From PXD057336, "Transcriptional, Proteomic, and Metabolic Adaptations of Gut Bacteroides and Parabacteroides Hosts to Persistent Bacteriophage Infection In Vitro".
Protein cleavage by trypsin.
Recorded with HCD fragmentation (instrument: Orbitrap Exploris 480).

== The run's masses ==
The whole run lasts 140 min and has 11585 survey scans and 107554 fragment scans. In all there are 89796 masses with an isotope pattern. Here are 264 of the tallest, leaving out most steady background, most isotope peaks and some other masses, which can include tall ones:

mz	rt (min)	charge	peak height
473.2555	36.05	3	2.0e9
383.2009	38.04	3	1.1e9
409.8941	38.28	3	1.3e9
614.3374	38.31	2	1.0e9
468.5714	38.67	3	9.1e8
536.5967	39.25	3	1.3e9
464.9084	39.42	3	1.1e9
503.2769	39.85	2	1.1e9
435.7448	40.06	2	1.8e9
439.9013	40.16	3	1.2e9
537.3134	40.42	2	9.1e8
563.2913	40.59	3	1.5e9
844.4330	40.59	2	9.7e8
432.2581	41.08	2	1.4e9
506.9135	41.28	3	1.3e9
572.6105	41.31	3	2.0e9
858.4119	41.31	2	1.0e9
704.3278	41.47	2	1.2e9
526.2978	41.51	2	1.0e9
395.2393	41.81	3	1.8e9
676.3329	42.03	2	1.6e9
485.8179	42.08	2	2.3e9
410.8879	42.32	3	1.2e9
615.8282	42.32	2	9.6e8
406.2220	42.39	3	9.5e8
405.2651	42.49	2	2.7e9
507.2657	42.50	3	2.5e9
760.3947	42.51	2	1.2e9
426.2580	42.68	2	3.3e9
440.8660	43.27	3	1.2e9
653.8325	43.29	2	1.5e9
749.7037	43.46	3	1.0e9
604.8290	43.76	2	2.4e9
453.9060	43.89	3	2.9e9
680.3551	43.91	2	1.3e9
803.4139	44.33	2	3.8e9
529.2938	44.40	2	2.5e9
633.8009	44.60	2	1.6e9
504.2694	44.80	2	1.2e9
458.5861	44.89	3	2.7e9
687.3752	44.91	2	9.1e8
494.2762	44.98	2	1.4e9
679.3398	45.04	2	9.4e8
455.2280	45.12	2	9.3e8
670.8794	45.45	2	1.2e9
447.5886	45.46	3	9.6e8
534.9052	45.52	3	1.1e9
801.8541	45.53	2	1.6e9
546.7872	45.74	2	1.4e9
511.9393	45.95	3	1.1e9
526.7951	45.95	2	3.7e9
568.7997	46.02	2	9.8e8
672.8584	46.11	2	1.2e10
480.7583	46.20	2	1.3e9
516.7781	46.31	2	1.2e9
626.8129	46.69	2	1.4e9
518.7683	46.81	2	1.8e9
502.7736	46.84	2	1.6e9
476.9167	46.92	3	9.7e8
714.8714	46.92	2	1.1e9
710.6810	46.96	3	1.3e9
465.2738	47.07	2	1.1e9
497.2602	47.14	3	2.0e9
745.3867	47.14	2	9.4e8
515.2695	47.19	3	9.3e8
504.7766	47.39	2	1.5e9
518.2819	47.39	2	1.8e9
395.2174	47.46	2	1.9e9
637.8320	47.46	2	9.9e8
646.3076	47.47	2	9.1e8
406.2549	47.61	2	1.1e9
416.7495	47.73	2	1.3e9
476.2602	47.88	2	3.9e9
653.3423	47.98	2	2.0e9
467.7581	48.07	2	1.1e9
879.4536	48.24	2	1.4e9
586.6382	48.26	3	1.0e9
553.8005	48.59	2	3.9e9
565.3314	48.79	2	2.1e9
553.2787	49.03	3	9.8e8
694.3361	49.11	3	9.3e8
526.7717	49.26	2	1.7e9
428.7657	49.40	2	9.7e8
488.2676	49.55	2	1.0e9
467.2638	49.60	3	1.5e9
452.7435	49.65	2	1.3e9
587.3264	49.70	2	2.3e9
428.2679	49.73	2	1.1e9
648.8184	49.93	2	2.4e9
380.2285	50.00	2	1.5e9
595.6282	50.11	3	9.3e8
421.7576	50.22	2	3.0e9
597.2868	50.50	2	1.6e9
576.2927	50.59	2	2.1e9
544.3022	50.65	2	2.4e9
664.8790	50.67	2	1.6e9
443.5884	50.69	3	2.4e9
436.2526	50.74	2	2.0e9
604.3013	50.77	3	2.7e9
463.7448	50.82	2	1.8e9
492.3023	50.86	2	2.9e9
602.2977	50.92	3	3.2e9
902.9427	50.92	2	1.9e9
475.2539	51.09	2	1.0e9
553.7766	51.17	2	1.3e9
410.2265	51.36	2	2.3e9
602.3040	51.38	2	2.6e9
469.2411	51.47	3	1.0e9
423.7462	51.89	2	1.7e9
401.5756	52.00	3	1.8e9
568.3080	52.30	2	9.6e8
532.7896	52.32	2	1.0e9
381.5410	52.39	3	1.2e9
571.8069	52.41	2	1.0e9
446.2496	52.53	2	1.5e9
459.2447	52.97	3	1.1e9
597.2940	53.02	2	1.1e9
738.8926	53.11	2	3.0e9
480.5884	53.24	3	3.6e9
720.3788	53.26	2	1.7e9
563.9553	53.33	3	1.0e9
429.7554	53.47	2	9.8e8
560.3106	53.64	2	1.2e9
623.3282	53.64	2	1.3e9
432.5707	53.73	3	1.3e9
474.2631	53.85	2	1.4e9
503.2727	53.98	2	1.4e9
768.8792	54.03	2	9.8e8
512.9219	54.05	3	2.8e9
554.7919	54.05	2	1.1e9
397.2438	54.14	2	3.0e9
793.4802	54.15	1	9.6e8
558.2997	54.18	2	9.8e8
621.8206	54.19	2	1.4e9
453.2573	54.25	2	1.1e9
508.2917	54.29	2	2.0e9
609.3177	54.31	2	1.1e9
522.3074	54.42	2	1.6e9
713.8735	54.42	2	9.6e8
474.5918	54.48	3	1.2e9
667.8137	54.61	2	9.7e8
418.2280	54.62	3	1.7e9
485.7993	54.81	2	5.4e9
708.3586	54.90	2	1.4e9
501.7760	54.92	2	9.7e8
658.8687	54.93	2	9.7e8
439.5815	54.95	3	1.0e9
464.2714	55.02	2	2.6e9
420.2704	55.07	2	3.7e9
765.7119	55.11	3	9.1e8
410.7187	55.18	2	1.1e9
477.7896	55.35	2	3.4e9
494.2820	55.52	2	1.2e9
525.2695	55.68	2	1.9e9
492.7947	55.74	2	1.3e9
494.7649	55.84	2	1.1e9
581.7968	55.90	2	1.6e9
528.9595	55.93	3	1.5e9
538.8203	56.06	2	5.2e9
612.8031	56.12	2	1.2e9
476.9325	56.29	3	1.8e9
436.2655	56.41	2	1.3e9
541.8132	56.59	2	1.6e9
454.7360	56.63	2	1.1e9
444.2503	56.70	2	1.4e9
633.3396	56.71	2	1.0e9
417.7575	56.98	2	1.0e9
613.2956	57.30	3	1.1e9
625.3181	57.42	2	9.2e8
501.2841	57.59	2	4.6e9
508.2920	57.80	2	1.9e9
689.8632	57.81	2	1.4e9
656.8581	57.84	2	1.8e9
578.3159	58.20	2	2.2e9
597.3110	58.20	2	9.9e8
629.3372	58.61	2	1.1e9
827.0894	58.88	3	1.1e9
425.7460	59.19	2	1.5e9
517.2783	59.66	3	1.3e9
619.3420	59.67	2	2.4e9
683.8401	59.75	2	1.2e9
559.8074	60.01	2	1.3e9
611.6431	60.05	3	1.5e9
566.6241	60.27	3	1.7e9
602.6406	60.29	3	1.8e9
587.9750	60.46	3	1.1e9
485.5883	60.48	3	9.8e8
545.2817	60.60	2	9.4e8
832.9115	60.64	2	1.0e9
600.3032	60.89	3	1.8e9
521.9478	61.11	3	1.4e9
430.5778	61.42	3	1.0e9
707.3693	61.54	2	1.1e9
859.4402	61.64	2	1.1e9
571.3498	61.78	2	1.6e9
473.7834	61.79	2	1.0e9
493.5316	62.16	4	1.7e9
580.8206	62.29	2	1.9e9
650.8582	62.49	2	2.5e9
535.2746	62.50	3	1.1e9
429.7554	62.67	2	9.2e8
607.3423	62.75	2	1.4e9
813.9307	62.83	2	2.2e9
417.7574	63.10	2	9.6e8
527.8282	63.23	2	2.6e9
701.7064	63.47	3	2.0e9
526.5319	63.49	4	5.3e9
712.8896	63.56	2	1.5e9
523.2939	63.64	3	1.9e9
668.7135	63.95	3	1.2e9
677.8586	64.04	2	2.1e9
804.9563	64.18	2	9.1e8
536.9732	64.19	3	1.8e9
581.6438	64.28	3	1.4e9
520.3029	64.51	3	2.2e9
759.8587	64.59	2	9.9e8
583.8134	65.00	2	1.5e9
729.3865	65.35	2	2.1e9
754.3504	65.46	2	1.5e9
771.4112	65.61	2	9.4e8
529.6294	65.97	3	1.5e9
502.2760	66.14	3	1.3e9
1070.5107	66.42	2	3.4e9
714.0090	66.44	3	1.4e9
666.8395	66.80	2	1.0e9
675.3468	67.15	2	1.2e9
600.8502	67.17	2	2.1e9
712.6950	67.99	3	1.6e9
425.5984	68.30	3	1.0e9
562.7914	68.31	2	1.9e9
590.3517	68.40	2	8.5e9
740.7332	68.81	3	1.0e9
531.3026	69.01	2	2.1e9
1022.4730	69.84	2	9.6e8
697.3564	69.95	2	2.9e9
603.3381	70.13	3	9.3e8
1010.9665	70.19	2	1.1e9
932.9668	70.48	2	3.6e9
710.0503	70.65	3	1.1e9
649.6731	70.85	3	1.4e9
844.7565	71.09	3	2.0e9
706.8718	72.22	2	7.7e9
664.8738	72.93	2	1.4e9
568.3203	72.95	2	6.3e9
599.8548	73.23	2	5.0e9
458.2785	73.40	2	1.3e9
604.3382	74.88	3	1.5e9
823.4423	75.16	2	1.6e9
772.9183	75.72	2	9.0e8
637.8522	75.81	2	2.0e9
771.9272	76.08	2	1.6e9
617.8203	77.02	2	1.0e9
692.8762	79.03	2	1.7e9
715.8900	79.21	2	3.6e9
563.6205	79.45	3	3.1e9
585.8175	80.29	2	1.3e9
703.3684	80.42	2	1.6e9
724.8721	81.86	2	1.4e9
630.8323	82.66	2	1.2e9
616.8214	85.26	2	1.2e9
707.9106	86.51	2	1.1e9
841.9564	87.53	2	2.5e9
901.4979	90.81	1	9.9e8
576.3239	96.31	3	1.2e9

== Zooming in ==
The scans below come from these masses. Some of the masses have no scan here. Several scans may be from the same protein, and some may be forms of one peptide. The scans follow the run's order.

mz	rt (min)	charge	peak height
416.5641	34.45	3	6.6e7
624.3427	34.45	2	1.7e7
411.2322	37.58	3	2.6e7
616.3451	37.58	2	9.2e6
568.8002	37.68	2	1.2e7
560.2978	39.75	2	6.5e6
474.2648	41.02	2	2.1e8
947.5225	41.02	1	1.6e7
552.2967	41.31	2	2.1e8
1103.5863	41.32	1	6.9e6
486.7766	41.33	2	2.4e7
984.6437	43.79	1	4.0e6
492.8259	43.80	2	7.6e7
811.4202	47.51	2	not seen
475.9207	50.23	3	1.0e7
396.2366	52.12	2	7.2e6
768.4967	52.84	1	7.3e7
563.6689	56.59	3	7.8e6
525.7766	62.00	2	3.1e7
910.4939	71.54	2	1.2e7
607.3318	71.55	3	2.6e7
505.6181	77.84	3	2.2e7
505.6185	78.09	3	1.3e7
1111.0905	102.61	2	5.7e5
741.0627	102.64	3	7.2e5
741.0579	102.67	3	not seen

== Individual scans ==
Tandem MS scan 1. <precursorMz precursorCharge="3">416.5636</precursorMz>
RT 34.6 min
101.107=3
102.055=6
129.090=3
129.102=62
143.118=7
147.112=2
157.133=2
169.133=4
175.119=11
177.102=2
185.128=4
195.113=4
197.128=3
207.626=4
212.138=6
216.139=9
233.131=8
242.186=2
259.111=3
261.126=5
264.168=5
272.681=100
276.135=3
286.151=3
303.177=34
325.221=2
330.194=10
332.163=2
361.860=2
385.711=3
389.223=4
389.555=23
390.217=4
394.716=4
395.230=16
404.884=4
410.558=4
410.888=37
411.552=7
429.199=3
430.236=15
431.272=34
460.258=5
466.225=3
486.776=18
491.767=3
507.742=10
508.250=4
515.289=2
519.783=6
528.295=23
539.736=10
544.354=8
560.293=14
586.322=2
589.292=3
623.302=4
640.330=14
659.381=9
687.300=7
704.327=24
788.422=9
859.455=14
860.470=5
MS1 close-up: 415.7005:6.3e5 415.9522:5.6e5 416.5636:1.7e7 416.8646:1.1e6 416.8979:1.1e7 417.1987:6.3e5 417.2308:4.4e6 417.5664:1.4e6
Peak assignments:
mz,ion
175.119,y1 +R
303.177,y2 +Q
431.272,y3 +K
216.139,y3++
544.354,y4 +L
272.681,y4++
659.381,y5 +D
330.194,y5++
788.422,y6 +E
394.716,y6++
859.455,y7 +A
430.236,y7++
486.776,y8++ +L
560.293,y9++ +M[Oxidation]
276.135,b2 +KM[Oxidation]
389.223,b3 +L
195.113,b3++
460.258,b4 +A
704.327,b6 +ED
286.151,y2-NH3
207.626,y3-NH3++
264.168,y4-NH3++
385.711,y6-H2O++
528.295,y9-CH4SO++
212.138,b2-CH4SO
259.111,b2-NH3
325.221,b3-CH4SO
640.330,b6-CH4SO
687.300,b6-NH3
101.107,a1
395.230,precursor-CH4SO+++
410.558,precursor-H2O+++
410.888,precursor-NH3+++
157.133,int(LA-CO)
185.128,int(LA)
233.131,int(M[Oxidation]L-CO)
242.186,int(LK)
261.126,int(M[Oxidation]L)
332.163,int(M[Oxidation]LA)
429.199,int(LAED)
102.055,E immonium
Leading candidate: KM[Oxidation]LAEDLKQR 99%
Source protein: Large ribosomal subunit protein bL9 (rplI, A0A139KNQ1, Bacteroides intestinalis)

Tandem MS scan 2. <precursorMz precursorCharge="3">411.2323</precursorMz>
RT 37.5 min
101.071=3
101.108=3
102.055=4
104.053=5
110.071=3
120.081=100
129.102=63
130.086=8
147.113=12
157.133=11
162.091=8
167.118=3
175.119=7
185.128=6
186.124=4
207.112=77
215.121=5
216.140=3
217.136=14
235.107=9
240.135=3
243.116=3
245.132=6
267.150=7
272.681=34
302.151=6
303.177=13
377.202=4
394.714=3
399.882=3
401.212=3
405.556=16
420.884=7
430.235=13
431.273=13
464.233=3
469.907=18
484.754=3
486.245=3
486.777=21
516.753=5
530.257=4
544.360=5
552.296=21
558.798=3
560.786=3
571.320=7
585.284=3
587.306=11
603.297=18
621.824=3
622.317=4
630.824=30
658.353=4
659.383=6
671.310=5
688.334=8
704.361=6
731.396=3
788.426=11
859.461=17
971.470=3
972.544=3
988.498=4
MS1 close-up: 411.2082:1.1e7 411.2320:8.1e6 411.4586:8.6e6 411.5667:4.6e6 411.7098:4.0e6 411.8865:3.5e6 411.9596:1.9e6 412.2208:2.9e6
Relative to scan 1, the neutral mass is about 15.99 Da lighter. The peaks in common include that scan's y4, y4++, y5, y6, y6++, y7, y7++ and y8++. Moved by the same mass, divided by the ion's charge: scan 1's b6 to 688.334, y9++ to 552.296.
Peak assignments:
mz,ion
175.119,y1 +R
303.177,y2 +Q
431.273,y3 +K
216.140,y3++
544.360,y4 +L
272.681,y4++
659.383,y5 +D
788.426,y6 +E
394.714,y6++
859.461,y7 +A
430.235,y7++
972.544,y8 +L
486.777,y8++
552.296,y9++ +M
688.334,b6
401.212,b7++ +L
243.116,b2-NH3
671.310,b6-NH3
101.108,a1
405.556,precursor-NH3+++
101.071,Q immonium
102.055,E immonium
104.053,M immonium
Leading candidate: KMLAEDLKQR 99%
Source protein: Large ribosomal subunit protein bL9 (rplI, A0A139KNQ1, Bacteroides intestinalis)
Likely interfering peptide: SFFSGKQEKPETEK (4+, m/z 411.21): y1 147.113, b2 235.107, y3 377.202, y5 603.297, y6 731.396, y8 988.498

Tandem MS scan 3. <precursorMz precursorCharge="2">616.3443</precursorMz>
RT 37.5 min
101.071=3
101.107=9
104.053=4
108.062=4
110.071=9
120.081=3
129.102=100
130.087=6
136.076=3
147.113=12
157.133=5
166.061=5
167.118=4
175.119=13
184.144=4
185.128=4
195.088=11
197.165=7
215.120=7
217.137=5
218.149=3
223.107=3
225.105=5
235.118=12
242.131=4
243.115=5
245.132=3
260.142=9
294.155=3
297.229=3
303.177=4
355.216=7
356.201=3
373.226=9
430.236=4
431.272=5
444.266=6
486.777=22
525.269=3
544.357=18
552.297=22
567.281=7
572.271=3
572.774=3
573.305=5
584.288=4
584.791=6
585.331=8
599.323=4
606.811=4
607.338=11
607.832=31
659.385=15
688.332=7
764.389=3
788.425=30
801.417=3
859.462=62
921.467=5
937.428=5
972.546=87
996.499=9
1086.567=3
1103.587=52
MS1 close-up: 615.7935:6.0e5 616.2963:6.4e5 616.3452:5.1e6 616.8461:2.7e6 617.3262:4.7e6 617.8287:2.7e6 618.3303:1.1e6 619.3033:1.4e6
Same neutral mass as scan 2, at another charge and at about the same time. The peaks in common include that scan's y4, y5, y6, y7, y7++, y8, y8++ and y9++.
Peak assignments:
mz,ion
175.119,y1 +R
303.177,y2 +Q
431.272,y3 +K
544.357,y4 +L
659.385,y5 +D
788.425,y6 +E
859.462,y7 +A
430.236,y7++
972.546,y8 +L
486.777,y8++
1103.587,y9 +M
552.297,y9++
260.142,b2 +KM
373.226,b3 +L
444.266,b4 +A
573.305,b5 +E
688.332,b6 +D
801.417,b7 +L
1086.567,y9-NH3
242.131,b2-H2O
243.115,b2-NH3
355.216,b3-H2O
356.201,b3-NH3
101.107,a1
607.338,precursor-H2O++
607.832,precursor-NH3++
157.133,int(LA-CO)
185.128,int(LA)
217.137,int(ML-CO)
245.132,int(ML)
101.071,Q immonium
104.053,M immonium
Leading candidate: KMLAEDLKQR 99%
Source protein: Large ribosomal subunit protein bL9 (rplI, A0A139KNQ1, Bacteroides intestinalis)

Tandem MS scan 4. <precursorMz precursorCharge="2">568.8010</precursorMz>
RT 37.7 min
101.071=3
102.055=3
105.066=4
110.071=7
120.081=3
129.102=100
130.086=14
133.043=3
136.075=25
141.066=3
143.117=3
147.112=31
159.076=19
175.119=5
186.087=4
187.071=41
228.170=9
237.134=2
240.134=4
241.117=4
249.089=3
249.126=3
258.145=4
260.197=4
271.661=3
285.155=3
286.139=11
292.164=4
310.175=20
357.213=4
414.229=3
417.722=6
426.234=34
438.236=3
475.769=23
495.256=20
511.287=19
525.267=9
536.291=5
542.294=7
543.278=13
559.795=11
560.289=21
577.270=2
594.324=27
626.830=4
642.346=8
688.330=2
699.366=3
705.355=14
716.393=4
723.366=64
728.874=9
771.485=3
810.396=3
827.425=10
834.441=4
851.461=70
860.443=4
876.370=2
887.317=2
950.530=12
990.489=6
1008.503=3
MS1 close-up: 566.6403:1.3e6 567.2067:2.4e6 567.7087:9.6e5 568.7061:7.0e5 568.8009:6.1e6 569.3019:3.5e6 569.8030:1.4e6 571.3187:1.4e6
Peak assignments:
mz,ion
147.112,y1 +K
310.175,y2 +Y
438.236,y3 +Q
495.256,y4 +G
594.324,y5 +V
723.366,y6 +E
851.461,y7 +K
426.234,y7++
950.530,y8 +V
475.769,y8++
511.287,y9++ +A
187.071,b2 +DA
286.139,b3 +V
414.229,b4 +K
543.278,b5 +E
642.346,b6 +V
699.366,b7 +G
827.425,b8 +Q
990.489,b9 +Y
129.102,y1-H2O
130.086,y1-NH3
292.164,y2-H2O
705.355,y6-H2O
834.441,y7-NH3
417.722,y7-NH3++
525.267,b5-H2O
810.396,b8-NH3
159.076,a2
258.145,a3
559.795,precursor-H2O++
560.289,precursor-NH3++
186.087,int(GQ)
228.170,int(VK)
285.155,int(VGQ)
357.213,int(VKE)
101.071,Q immonium
102.055,E immonium
136.075,Y immonium
Leading candidate: DAVKEVGQYK 99%
Source protein: Large ribosomal subunit protein bL9 (rplI, A0A139KNQ1, Bacteroides intestinalis)

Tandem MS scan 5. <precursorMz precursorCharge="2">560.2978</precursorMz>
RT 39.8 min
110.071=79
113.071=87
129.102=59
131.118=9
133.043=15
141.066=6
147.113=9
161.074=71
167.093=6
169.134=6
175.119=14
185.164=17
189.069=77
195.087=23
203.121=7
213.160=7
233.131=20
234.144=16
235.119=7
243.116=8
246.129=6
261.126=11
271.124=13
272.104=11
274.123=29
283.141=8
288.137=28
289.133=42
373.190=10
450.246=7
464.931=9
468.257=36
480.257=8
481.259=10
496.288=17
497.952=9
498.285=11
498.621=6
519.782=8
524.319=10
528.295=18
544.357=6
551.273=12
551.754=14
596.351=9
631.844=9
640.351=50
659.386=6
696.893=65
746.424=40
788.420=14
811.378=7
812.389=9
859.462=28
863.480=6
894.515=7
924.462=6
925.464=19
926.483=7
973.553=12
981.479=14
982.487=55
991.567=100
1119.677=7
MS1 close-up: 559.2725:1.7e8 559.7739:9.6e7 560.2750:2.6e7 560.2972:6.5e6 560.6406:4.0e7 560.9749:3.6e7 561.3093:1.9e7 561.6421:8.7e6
Relative to scan 1, the neutral mass is about 128.09 Da lighter. Shared peaks include that scan's y1, y4, y5, y6 and y7.
Peak assignments:
mz,ion
175.119,y1 +R
544.357,y4 +LKQ
659.386,y5 +D
788.420,y6 +E
859.462,y7 +A
261.126,b2 +M[Oxidation]L
243.116,b2-H2O
233.131,a2
528.295,precursor-CH4SO++
Leading candidate: M[Oxidation]LAEDLKQR 90%
Source protein: Large ribosomal subunit protein bL9 (rplI, A0A139KNQ1, Bacteroides intestinalis)
Likely interfering peptide: GMVLC[Carbamidomethyl]KPGQIKPHSK (3+, m/z 560.64): y1 147.113, b2 189.069, y2 234.144, b3 288.137, y4 468.257, y5 596.351, y8 894.515, y9 991.567

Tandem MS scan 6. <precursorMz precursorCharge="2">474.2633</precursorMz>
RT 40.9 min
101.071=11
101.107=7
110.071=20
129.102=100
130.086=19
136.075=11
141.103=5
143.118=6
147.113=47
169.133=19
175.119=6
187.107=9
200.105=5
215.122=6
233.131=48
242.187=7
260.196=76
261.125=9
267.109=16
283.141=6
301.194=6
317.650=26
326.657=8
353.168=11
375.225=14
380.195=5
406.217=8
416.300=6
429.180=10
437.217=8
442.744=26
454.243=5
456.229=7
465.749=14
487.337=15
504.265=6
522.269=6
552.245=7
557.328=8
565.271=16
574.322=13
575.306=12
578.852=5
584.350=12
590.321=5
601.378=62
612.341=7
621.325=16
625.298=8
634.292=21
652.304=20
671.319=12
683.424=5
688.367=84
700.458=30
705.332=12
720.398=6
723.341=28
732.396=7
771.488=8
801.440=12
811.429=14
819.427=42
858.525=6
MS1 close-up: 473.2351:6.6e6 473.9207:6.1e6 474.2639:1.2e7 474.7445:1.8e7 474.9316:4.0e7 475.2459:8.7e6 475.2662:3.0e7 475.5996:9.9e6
Compared with scan 3, the neutral mass is about 284.16 Da lighter. Shifted by that mass: that scan's y3 to 147.113 (y1 here), y4 to 260.196 (y2 here), y5 to 375.225 (y3 here), y6 to 504.265 (y4 here), y7 to 575.306 (y5 here).
Peak assignments:
mz,ion
147.113,y1 +K
260.196,y2 +L
375.225,y3 +D
504.265,y4 +E
575.306,y5 +A
819.427,y7 +ML
129.102,y1-H2O
130.086,y1-NH3
242.187,y2-H2O
101.107,a1
465.749,precursor-NH3++
Leading candidate: KMLAEDLK 99%
Source protein: Large ribosomal subunit protein bL9 (rplI, A0A139KNQ1, Bacteroides intestinalis)
Likely interfering peptide: HEIGQSAVNALRK (3+, m/z 474.93): b2 267.109, b3 380.195, y3 416.300, b4 437.217, y4 487.337, b5 565.271, y5 601.378, b6 652.304, b7 723.341

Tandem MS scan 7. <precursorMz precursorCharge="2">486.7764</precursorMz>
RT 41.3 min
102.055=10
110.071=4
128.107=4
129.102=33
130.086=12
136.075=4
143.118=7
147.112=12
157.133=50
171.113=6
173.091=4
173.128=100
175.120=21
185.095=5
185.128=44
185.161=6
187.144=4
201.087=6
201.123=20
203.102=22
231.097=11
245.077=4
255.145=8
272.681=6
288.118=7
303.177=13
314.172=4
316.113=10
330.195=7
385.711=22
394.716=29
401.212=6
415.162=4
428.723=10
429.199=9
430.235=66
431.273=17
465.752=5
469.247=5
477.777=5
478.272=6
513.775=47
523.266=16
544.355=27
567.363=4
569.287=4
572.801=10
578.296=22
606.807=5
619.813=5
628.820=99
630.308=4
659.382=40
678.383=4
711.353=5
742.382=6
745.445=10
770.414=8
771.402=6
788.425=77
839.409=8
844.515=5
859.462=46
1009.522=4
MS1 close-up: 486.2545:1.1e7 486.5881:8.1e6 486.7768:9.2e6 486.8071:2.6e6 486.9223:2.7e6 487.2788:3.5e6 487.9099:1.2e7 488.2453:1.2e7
Relative to scan 3, this peptide measures about 259.14 Da lighter. Recurring here: scan 3's y1, y2, y3, y4, y5, y6, y7 and y7++. Moved by the same mass: that scan's b4 to 185.128 (b2 here), b5 to 314.172 (b3 here), b6 to 429.199 (b4 here).
Peak assignments:
mz,ion
175.120,y1 +R
303.177,y2 +Q
431.273,y3 +K
544.355,y4 +L
272.681,y4++
659.382,y5 +D
330.195,y5++
788.425,y6 +E
394.716,y6++
859.462,y7 +A
430.235,y7++
185.128,b2 +LA
314.172,b3 +E
429.199,b4 +D
770.414,y6-H2O
771.402,y6-NH3
385.711,y6-H2O++
157.133,a2
173.091,int(AE-CO)
201.087,int(AE)
245.077,int(ED)
316.113,int(AED)
102.055,E immonium
Leading candidate: LAEDLKQR 99%
Source protein: Large ribosomal subunit protein bL9 (rplI, A0A139KNQ1, Bacteroides intestinalis)

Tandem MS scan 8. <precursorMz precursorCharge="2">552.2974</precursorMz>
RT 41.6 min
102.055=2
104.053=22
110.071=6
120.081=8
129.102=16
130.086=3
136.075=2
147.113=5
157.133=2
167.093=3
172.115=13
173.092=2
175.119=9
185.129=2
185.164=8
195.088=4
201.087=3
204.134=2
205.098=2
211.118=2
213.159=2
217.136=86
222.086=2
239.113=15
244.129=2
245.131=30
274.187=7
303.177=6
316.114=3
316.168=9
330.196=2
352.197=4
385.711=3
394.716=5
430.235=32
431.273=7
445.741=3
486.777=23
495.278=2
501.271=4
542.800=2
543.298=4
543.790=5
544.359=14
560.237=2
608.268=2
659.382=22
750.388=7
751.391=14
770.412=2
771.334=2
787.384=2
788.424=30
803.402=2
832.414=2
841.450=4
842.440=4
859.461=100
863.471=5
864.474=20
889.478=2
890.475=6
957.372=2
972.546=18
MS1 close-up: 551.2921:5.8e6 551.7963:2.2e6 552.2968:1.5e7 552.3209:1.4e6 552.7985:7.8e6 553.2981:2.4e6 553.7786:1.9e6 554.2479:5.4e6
Compared with scan 5, the neutral mass is about 16.00 Da lighter. Recurring here: that scan's y1, y4, y5, y6 and y7. Shifted by that mass: that scan's b2 to 245.131.
Peak assignments:
mz,ion
175.119,y1 +R
303.177,y2 +Q
431.273,y3 +K
544.359,y4 +L
659.382,y5 +D
330.196,y5++
788.424,y6 +E
394.716,y6++
859.461,y7 +A
430.235,y7++
972.546,y8 +L
486.777,y8++
245.131,b2 +ML
316.168,b3 +A
560.237,b5 +ED
770.412,y6-H2O
385.711,y6-H2O++
841.450,y7-H2O
842.440,y7-NH3
217.136,a2
157.133,int(LA-CO)
173.092,int(AE-CO)
185.129,int(LA)
201.087,int(AE)
316.114,int(AED)
102.055,E immonium
104.053,M immonium
Leading candidate: MLAEDLKQR 99%
Source protein: Large ribosomal subunit protein bL9 (rplI, A0A139KNQ1, Bacteroides intestinalis)

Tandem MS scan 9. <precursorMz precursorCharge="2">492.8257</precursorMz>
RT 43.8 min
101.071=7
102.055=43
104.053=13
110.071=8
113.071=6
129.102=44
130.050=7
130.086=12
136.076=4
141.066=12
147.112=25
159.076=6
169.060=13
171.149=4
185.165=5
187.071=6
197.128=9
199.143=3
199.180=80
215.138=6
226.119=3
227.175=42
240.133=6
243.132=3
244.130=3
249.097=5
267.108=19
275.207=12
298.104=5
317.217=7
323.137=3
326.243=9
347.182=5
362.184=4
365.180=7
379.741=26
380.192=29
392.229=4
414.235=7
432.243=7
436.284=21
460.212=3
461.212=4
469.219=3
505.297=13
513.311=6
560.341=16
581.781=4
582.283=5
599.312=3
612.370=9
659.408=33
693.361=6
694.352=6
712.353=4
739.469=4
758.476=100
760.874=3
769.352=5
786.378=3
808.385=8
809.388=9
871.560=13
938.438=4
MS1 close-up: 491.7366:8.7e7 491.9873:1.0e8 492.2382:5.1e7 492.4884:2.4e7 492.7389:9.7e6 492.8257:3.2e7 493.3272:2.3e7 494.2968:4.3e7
Peak assignments:
mz,ion
147.112,y1 +K
317.217,y3 +AV
432.243,y4 +D
560.341,y5 +K
659.408,y6 +V
758.476,y7 +V
379.741,y7++
871.560,y8 +I
436.284,y8++
227.175,b2 +II
326.243,b3 +V
739.469,b7
129.102,y1-H2O
130.086,y1-NH3
414.235,y4-H2O
199.180,a2
159.076,int(DA-CO)
171.149,int(VV-CO)
187.071,int(DA)
199.143,int(VV)
244.130,int(KD)
Leading candidate: IIVVKDAVK 99%
Source protein: Large ribosomal subunit protein bL9 (rplI, A0A139KNQ1, Bacteroides intestinalis)

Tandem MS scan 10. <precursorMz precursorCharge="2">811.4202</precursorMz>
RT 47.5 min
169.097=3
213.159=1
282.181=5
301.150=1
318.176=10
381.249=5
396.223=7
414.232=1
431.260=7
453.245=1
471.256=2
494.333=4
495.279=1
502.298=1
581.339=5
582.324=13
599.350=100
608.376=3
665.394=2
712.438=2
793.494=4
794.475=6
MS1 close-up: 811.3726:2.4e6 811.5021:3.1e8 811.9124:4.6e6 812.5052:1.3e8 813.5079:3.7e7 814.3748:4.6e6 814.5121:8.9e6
Peak assignments: none made
Leading candidate: none found

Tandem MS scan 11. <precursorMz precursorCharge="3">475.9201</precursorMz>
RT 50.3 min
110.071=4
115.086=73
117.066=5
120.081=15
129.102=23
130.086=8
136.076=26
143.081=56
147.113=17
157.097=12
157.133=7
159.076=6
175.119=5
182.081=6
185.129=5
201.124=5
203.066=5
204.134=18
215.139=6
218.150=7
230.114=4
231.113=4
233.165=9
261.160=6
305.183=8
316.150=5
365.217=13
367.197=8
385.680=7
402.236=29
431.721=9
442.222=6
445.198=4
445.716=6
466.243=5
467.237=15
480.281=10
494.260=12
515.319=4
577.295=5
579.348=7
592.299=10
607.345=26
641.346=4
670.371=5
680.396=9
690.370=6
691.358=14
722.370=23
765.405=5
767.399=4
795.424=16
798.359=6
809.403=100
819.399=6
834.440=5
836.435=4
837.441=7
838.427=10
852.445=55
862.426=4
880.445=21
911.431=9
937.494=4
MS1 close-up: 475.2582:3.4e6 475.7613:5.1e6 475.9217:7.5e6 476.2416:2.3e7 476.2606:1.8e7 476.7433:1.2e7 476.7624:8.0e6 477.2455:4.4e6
Peak assignments:
mz,ion
147.113,y1 +K
204.134,y2 +G
305.183,y3 +T
402.236,y4 +P
515.319,y5 +I
641.346,y11++
798.359,b7
911.431,b8 +L
129.102,y1-H2O
130.086,y1-NH3
117.066,a2
136.076,Y immonium
Leading candidate: SGYGRNYLIPTGK 99%
Source protein: Large ribosomal subunit protein bL9 (rplI, A0A139KNQ1, Bacteroides intestinalis)
Likely interfering peptide: AASDLEFAK (2+, m/z 476.24): b2 143.081, y2 218.150, b3 230.114, y3 365.217, y4 494.260, y5 607.345, y6 722.370, y7 809.403, y8 880.445

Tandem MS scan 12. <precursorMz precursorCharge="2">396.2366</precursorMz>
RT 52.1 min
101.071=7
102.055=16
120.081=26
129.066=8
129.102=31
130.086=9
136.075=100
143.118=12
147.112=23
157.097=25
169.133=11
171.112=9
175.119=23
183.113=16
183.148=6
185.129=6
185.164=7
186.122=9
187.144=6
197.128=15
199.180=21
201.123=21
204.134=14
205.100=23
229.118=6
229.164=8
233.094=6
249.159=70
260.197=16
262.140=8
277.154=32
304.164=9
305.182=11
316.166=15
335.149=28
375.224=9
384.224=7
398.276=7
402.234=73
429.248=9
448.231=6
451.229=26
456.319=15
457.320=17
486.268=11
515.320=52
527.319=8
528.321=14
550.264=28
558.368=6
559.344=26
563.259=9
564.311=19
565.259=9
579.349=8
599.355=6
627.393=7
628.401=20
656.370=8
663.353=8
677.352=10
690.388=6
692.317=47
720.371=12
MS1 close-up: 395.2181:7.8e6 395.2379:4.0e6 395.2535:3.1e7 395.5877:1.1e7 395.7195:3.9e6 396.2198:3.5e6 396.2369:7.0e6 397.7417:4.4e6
Compared with scan 11, the neutral mass is about 634.28 Da lighter. Shared peaks include scan 11's y1, y2, y3, y4 and y5. Shifted by that mass: scan 11's b8 to 277.154 (b2 here).
Peak assignments:
mz,ion
147.112,y1 +K
204.134,y2 +G
305.182,y3 +T
402.234,y4 +P
515.320,y5 +I
628.401,y6 +L
277.154,b2 +YL
129.102,y1-H2O
130.086,y1-NH3
186.122,y2-H2O
384.224,y4-H2O
249.159,a2
136.075,Y immonium
Leading candidate: YLIPTGK 99%
Source protein: Large ribosomal subunit protein bL9 (rplI, A0A139KNQ1, Bacteroides intestinalis)

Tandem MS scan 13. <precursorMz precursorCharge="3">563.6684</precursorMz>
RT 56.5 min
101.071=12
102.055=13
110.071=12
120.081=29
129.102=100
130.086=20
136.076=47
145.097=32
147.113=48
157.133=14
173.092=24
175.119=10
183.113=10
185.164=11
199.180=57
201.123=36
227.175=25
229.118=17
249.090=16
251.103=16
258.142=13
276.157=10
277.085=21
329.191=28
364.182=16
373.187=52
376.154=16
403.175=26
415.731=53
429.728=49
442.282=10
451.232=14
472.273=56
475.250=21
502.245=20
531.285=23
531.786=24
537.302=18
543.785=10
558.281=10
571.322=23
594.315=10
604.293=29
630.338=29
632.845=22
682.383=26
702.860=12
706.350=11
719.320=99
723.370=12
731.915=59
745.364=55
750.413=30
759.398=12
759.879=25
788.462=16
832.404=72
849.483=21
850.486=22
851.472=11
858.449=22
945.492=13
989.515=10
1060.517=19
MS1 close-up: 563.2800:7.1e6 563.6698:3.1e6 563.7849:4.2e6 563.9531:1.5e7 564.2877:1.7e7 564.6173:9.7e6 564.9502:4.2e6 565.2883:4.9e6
Compared with scan 4, this peptide measures about 552.40 Da heavier. The peaks in common include scan 4's y1, y5, y6 and y7.
Peak assignments:
mz,ion
147.113,y1 +K
594.315,y5
723.370,y6 +E
851.472,y7 +K
632.845,y11++
682.383,y12++ +V
731.915,y13++ +V
788.462,y14++ +I
227.175,b2 +II
129.102,y1-H2O
130.086,y1-NH3
706.350,y6-NH3
199.180,a2
101.071,Q immonium
102.055,E immonium
136.076,Y immonium
Leading candidate: IIVVKDAVKEVGQYK 99%
Source protein: Large ribosomal subunit protein bL9 (rplI, A0A139KNQ1, Bacteroides intestinalis)
Likely interfering peptide: MRDVKDILDEAQEK (3+, m/z 563.95): y2 276.157, b3 403.175, y4 475.250, b4 502.245, y5 604.293, b5 630.338, y6 719.320, b6 745.364, y7 832.404, b7 858.449, y8 945.492, y9 1060.517

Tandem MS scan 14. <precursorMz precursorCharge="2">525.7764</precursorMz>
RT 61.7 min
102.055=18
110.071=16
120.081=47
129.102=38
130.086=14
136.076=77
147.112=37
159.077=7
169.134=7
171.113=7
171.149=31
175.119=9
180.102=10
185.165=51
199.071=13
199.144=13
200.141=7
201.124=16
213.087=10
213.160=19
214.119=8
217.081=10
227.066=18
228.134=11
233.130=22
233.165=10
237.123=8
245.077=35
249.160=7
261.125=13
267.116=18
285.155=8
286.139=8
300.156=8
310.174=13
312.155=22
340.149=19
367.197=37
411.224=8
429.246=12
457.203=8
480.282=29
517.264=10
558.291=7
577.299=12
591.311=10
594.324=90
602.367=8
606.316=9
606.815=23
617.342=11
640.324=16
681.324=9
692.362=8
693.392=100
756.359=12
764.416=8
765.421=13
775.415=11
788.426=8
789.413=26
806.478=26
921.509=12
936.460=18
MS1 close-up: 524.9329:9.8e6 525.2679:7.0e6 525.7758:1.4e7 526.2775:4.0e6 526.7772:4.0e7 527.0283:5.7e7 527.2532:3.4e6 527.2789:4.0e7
Peak assignments:
mz,ion
147.112,y1 +K
310.174,y2 +Y
367.197,y3 +G
480.282,y4 +L
594.324,y5 +N
693.392,y6 +V
806.478,y7 +I
921.509,y8 +D
245.077,b2 +ED
129.102,y1-H2O
130.086,y1-NH3
577.299,y5-NH3
227.066,b2-H2O
340.149,b3-H2O
102.055,a1
217.081,a2
517.264,precursor-NH3++
171.113,int(LG)
185.165,int(IV-CO)
200.141,int(NL-CO)
213.160,int(IV)
214.119,int(VN)
228.134,int(NL)
285.155,int(NLG)
136.076,Y immonium
Leading candidate: EDIVNLGYK 99%
Source protein: Large ribosomal subunit protein bL9 (rplI, A0A139KNQ1, Bacteroides intestinalis)

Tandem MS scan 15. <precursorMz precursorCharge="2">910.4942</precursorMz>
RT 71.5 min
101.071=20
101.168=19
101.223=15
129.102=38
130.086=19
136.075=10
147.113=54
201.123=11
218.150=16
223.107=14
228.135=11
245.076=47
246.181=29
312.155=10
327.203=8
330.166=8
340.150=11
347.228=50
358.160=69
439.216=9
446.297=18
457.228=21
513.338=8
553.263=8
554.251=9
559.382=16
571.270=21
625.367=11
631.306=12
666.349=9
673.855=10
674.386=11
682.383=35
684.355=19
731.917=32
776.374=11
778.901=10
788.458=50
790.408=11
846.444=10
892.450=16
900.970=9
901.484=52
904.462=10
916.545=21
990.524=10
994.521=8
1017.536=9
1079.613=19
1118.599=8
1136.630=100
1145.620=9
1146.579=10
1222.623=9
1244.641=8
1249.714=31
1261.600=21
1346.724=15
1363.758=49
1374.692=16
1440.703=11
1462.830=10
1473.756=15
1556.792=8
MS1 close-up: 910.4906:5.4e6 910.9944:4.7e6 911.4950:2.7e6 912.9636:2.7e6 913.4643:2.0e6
Against scan 14, this peptide measures about 769.44 Da heavier. The peaks in common include scan 14's b2 and y1. Moved by the same mass: scan 14's y2 to 1079.613 (y9 here), y3 to 1136.630 (y10 here), y4 to 1249.714 (y11 here), y5 to 1363.758 (y12 here), y6 to 1462.830 (y13 here).
Peak assignments:
mz,ion
147.113,y1 +K
246.181,y2 +V
347.228,y3 +T
446.297,y4 +V
559.382,y5 +I
788.458,y7 +ND
916.545,y8 +K
1079.613,y9 +Y
1136.630,y10 +G
1249.714,y11 +L
625.367,y11++
1363.758,y12 +N
682.383,y12++
1462.830,y13 +V
731.917,y13++
245.076,b2 +ED
358.160,b3 +I
457.228,b4 +V
571.270,b5 +N
684.355,b6 +L
1146.579,b10
1261.600,b11 +D
631.306,b11++
1374.692,b12 +I
1473.756,b13 +V
129.102,y1-H2O
130.086,y1-NH3
1346.724,y12-NH3
340.150,b3-H2O
439.216,b4-H2O
553.263,b5-H2O
666.349,b6-H2O
1556.792,b14-H2O
778.901,b14-H2O++
330.166,a3
901.484,precursor-H2O++
201.123,int(VT)
228.135,int(NL)
327.203,int(IVN)
136.075,Y immonium
Leading candidate: EDIVNLGYKNDIVTVK 99%
Source protein: Large ribosomal subunit protein bL9 (rplI, A0A139KNQ1, Bacteroides intestinalis)

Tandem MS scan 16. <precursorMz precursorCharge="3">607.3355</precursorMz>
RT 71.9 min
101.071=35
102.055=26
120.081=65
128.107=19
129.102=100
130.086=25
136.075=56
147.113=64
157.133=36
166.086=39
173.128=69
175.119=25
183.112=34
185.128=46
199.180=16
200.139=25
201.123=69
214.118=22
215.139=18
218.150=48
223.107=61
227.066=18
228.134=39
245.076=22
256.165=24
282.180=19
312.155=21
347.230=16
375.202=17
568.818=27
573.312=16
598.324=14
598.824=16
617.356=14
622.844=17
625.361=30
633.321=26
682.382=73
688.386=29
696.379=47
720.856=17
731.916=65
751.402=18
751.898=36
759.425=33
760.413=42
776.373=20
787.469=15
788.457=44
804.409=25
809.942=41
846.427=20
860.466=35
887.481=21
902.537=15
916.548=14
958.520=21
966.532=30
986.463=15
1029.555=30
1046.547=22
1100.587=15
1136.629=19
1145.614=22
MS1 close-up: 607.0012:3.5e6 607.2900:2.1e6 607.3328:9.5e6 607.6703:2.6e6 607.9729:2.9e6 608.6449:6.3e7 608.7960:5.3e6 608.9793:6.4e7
The same neutral mass as scan 15, at another charge and at about the same time. Shared peaks include scan 15's y1, y3, y7, y8, y10, y11++, y12++ and y13++.
Peak assignments:
mz,ion
147.113,y1 +K
347.230,y3 +TV
788.457,y7
916.548,y8 +K
1136.629,y10 +GY
568.818,y10++
625.361,y11++ +L
682.382,y12++ +N
731.916,y13++ +V
245.076,b2 +ED
129.102,y1-H2O
130.086,y1-NH3
215.139,y4-NH3++
227.066,b2-H2O
102.055,a1
136.075,Y immonium
Leading candidate: EDIVNLGYKNDIVTVK 90% / VTVQFVVNKDGSIVDAK isolated at M+1 5%
Source protein: Large ribosomal subunit protein bL9 (rplI, A0A139KNQ1, Bacteroides intestinalis)

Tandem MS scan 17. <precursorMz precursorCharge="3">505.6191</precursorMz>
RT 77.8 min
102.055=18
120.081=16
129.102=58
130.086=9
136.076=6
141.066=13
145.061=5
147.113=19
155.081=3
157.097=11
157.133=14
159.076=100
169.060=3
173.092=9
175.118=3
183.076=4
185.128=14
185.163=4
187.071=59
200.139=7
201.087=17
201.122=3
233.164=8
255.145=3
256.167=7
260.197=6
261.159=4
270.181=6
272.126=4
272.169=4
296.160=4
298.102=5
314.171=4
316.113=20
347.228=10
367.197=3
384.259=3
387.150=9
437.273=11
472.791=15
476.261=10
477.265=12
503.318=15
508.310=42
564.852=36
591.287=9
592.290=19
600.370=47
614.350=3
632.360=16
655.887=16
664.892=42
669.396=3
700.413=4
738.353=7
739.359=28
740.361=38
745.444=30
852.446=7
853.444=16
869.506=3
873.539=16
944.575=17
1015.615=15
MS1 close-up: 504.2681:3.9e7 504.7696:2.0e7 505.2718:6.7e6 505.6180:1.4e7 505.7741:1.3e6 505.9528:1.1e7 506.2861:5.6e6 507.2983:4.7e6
Peak assignments:
mz,ion
147.113,y1 +K
260.197,y2 +L
347.228,y3 +S
503.318,y5 +GV
632.360,y6 +E
745.444,y7 +L
873.539,y8 +K
437.273,y8++
944.575,y9 +A
472.791,y9++
1015.615,y10 +A
508.310,y10++
564.852,y11++ +L
600.370,y12++ +A
664.892,y13++ +E
700.413,y14++ +A
187.071,b2 +DA
316.113,b3 +E
387.150,b4 +A
129.102,y1-H2O
130.086,y1-NH3
614.350,y6-H2O
655.887,y13-H2O++
169.060,b2-H2O
298.102,b3-H2O
159.076,a2
157.133,int(AL-CO)
173.092,int(AE-CO)
183.076,int(AE-H2O)
185.128,int(AL)
200.139,int(AK)
201.087,int(AE)
201.122,int(SL)
256.167,int(ALA)
272.126,int(AEA)
296.160,int(EAL-H2O)
314.171,int(EAL)
384.259,int(LAAK)
102.055,E immonium
Leading candidate: DAEALAAKLEGVSLK 99%
Source protein: Large ribosomal subunit protein bL9 (rplI, A0A139KNQ1, Bacteroides intestinalis)
Likely interfering peptide: GVIFDGFPR (2+, m/z 504.27): b2 157.097, y1 175.118, b3 270.181, y2 272.169, y4 476.261, y5 591.287, y6 738.353

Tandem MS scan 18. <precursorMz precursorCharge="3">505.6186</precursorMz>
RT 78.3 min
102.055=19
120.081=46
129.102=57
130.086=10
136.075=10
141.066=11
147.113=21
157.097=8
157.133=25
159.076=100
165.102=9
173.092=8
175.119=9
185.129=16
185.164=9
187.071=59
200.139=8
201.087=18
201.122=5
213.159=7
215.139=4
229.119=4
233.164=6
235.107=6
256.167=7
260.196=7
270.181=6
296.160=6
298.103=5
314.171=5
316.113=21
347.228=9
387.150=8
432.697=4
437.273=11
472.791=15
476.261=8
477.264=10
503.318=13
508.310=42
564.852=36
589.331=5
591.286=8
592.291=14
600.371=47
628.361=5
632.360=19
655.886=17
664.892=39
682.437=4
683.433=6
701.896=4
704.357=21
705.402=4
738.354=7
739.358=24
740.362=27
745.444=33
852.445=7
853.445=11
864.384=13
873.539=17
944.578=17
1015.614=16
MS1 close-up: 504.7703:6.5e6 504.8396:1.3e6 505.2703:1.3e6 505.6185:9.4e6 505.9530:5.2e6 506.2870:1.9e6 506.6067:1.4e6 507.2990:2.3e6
Same precursor as scan 17 and at about the same time. The peaks in common include that scan's y8++, y9, y9++, y10, y10++, y11++, y12++ and y13++.
Peak assignments:
mz,ion
147.113,y1 +K
260.196,y2 +L
347.228,y3 +S
503.318,y5 +GV
632.360,y6 +E
745.444,y7 +L
873.539,y8 +K
437.273,y8++
944.578,y9 +A
472.791,y9++
1015.614,y10 +A
508.310,y10++
564.852,y11++ +L
600.371,y12++ +A
664.892,y13++ +E
187.071,b2 +DA
316.113,b3 +E
387.150,b4 +A
129.102,y1-H2O
130.086,y1-NH3
215.139,y4-NH3++
655.886,y13-H2O++
298.103,b3-H2O
159.076,a2
157.133,int(AL-CO)
173.092,int(AE-CO)
185.129,int(AL)
200.139,int(AK)
201.087,int(AE)
201.122,int(SL)
256.167,int(ALA)
296.160,int(EAL-H2O)
314.171,int(EAL)
102.055,E immonium
Leading candidate: DAEALAAKLEGVSLK 99%
Source protein: Large ribosomal subunit protein bL9 (rplI, A0A139KNQ1, Bacteroides intestinalis)
Likely interfering peptide: GVIFDGFPR (2+, m/z 504.27): b2 157.097, y1 175.119, b3 270.181, y4 476.261, y5 591.286, y6 738.354

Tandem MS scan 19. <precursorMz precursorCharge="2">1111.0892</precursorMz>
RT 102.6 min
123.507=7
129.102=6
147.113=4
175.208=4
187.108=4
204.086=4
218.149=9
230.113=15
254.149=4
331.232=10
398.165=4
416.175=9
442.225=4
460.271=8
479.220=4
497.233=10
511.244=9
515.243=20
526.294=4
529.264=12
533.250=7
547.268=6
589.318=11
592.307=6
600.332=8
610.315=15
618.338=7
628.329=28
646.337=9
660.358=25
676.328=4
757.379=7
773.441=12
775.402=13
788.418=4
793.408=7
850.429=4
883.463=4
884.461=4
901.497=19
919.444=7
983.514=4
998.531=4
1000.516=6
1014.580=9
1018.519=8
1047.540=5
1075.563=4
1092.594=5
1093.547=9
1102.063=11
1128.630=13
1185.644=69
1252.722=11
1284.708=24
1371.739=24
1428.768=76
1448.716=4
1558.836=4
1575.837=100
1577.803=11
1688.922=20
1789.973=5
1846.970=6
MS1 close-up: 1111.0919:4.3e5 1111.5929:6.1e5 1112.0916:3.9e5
Peak assignments:
mz,ion
147.113,y1 +K
218.149,y2 +A
331.232,y3 +L
460.271,y4 +E
589.318,y5 +E
660.358,y6 +A
773.441,y7 +I
901.497,y8 +Q
1014.580,y9 +I
1128.630,y10 +N
1185.644,y11 +G
1284.708,y12 +V
1371.739,y13 +S
1428.768,y14 +G
1575.837,y15 +F
788.418,y15++
1688.922,y16 +I
1789.973,y17 +T
1846.970,y18 +G
187.108,b2 +VS
533.250,b6
646.337,b7 +I
793.408,b8 +F
850.429,b9 +G
1093.547,b12 +SVG
1448.716,b15 +NIQ
129.102,y1-H2O
884.461,y8-NH3
515.243,b6-H2O
628.329,b7-H2O
775.402,b8-H2O
919.444,b10-H2O
1018.519,b11-H2O
1102.063,precursor-H2O++
442.225,int(QIAE)
Leading candidate: VSSTGTIFGSVGNIQIAEELAK 99%
Source protein: Large ribosomal subunit protein bL9 (rplI, A0A139KNQ1, Bacteroides intestinalis)

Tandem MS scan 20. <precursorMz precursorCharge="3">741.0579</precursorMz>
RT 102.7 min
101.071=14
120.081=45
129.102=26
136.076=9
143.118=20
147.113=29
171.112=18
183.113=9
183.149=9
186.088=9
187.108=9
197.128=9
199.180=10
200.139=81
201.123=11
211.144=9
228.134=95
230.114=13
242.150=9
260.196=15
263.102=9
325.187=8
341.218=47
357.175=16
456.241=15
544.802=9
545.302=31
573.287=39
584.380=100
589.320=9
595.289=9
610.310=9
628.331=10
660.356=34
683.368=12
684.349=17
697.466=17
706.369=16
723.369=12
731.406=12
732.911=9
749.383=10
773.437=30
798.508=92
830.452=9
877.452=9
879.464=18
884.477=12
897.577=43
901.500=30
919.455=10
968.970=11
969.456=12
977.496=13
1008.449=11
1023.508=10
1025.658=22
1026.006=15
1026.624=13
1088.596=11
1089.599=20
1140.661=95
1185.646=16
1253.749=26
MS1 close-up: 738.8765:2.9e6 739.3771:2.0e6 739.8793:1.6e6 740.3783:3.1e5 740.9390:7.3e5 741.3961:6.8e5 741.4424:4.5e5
The same neutral mass as scan 19, at another charge and at about the same time. Shared peaks include that scan's b2, y1, y5, y6, y7, y8 and y11.
Peak assignments:
mz,ion
147.113,y1 +K
589.320,y5
660.356,y6 +A
773.437,y7 +I
901.500,y8 +Q
1185.646,y11 +GNI
187.108,b2 +VS
129.102,y1-H2O
200.139,y2-H2O
201.123,y2-NH3
884.477,y8-NH3
706.369,y14-NH3++
357.175,b4-H2O
628.331,b7-H2O
919.455,b10-H2O
101.071,Q immonium
120.081,F immonium
Leading candidate: VSSTGTIFGSVGNIQIAEELAK 90%
Source protein: Large ribosomal subunit protein bL9 (rplI, A0A139KNQ1, Bacteroides intestinalis)
Likely interfering peptide: NLIDQVTIPAGVLK (2+, m/z 740.94): b2 228.134, y2 260.196, b3 341.218, y6 584.380, b6 683.368, y8 798.508, y9 897.577, y11 1140.661, y12 1253.749

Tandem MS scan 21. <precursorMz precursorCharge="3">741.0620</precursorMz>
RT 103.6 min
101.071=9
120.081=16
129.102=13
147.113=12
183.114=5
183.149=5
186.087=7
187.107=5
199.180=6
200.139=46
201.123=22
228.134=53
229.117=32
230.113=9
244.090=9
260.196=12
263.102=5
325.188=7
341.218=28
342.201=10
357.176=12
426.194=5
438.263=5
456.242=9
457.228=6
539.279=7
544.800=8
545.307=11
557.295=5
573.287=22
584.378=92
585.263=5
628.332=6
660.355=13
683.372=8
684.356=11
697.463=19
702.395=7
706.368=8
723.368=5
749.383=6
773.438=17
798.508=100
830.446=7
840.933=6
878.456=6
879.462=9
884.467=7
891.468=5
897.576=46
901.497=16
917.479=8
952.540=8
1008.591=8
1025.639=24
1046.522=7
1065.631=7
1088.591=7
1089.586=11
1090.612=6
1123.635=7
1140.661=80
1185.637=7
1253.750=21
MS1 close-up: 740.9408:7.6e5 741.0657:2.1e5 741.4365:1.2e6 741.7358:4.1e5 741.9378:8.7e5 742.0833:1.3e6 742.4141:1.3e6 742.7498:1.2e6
Same neutral mass as scan 19, in a different charge state. The peaks in common include scan 19's b2, y1, y6, y7, y8 and y11.
Peak assignments:
mz,ion
147.113,y1 +K
660.355,y6
773.438,y7 +I
901.497,y8 +Q
1185.637,y11 +GNI
187.107,b2 +VS
129.102,y1-H2O
200.139,y2-H2O
201.123,y2-NH3
884.467,y8-NH3
706.368,y14-NH3++
357.176,b4-H2O
628.332,b7-H2O
101.071,Q immonium
120.081,F immonium
Leading candidate: VSSTGTIFGSVGNIQIAEELAK 90%
Source protein: Large ribosomal subunit protein bL9 (rplI, A0A139KNQ1, Bacteroides intestinalis)
Likely interfering peptide: NLIDQVTIPAGVLK (2+, m/z 740.94): b2 228.134, y2 260.196, b3 341.218, b4 456.242, y6 584.378, b6 683.372, y7 697.463, y8 798.508, y9 897.576, y10 1025.639, y11 1140.661, y12 1253.750

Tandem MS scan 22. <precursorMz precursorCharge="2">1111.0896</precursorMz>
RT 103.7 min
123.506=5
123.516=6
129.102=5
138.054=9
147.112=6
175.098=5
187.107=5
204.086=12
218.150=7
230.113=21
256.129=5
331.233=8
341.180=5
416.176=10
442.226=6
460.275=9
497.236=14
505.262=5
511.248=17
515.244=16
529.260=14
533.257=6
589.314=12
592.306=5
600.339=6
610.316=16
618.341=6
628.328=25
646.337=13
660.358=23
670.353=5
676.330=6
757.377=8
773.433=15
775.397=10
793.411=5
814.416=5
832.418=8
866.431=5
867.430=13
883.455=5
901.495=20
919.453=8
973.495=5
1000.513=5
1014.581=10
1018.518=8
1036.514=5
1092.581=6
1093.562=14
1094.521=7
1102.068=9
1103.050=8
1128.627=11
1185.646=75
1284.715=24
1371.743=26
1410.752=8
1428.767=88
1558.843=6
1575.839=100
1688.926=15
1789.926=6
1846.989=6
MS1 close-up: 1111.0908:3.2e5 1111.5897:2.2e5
Same neutral mass as scan 21, in a different charge state and at about the same time. Shared peaks include scan 21's b2, y1, y6, y7, y8 and y11.
Peak assignments:
mz,ion
147.112,y1 +K
218.150,y2 +A
331.233,y3 +L
460.275,y4 +E
589.314,y5 +E
660.358,y6 +A
773.433,y7 +I
901.495,y8 +Q
1014.581,y9 +I
1128.627,y10 +N
1185.646,y11 +G
1284.715,y12 +V
1371.743,y13 +S
1428.767,y14 +G
1575.839,y15 +F
1688.926,y16 +I
1846.989,y18 +GT
187.107,b2 +VS
533.257,b6
646.337,b7 +I
793.411,b8 +F
1036.514,b11 +GSV
1093.562,b12 +G
129.102,y1-H2O
1410.752,y14-H2O
256.129,b3-H2O
515.244,b6-H2O
628.328,b7-H2O
775.397,b8-H2O
832.418,b9-H2O
919.453,b10-H2O
1018.518,b11-H2O
505.262,a6
618.341,a7
1102.068,precursor-H2O++
442.226,int(QIAE)
Leading candidate: VSSTGTIFGSVGNIQIAEELAK 99%
Source protein: Large ribosomal subunit protein bL9 (rplI, A0A139KNQ1, Bacteroides intestinalis)

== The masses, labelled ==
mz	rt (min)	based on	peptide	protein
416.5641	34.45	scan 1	KM[Oxidation]LAEDLKQR	rplI
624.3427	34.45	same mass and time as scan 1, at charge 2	KM[Oxidation]LAEDLKQR	rplI
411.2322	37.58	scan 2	KMLAEDLKQR	rplI
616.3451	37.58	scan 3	KMLAEDLKQR	rplI
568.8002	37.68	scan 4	DAVKEVGQYK	rplI
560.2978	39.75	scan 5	M[Oxidation]LAEDLKQR	rplI
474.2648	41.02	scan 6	KMLAEDLK	rplI
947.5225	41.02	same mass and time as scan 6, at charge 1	KMLAEDLK	rplI
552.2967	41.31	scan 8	MLAEDLKQR	rplI
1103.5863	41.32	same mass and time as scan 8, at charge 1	MLAEDLKQR	rplI
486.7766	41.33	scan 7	LAEDLKQR	rplI
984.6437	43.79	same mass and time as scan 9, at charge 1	IIVVKDAVK	rplI
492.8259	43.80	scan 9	IIVVKDAVK	rplI
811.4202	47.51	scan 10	unknown	-
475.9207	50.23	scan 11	SGYGRNYLIPTGK	rplI
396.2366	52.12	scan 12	YLIPTGK	rplI
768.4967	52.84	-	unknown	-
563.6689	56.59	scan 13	IIVVKDAVKEVGQYK	rplI
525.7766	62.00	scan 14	EDIVNLGYK	rplI
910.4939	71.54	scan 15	EDIVNLGYKNDIVTVK	rplI
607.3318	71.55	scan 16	EDIVNLGYKNDIVTVK	rplI
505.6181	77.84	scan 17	DAEALAAKLEGVSLK	rplI
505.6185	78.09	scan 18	DAEALAAKLEGVSLK	rplI
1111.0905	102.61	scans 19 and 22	VSSTGTIFGSVGNIQIAEELAK	rplI
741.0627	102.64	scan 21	VSSTGTIFGSVGNIQIAEELAK	rplI
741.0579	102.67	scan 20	VSSTGTIFGSVGNIQIAEELAK	rplI

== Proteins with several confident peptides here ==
- Scans 1, 2, 3, 4, 5, 6, 7, 8, 9, 11, 12, 13, 14, 15, 16, 17, 18, 19, 20, 21 and 22: 13 peptides of Large ribosomal subunit protein bL9 (rplI, A0A139KNQ1, Bacteroides intestinalis). These scans cover residues 7-35, 45-54, 64-78, 83-104 and 113-127 of its 149 residues.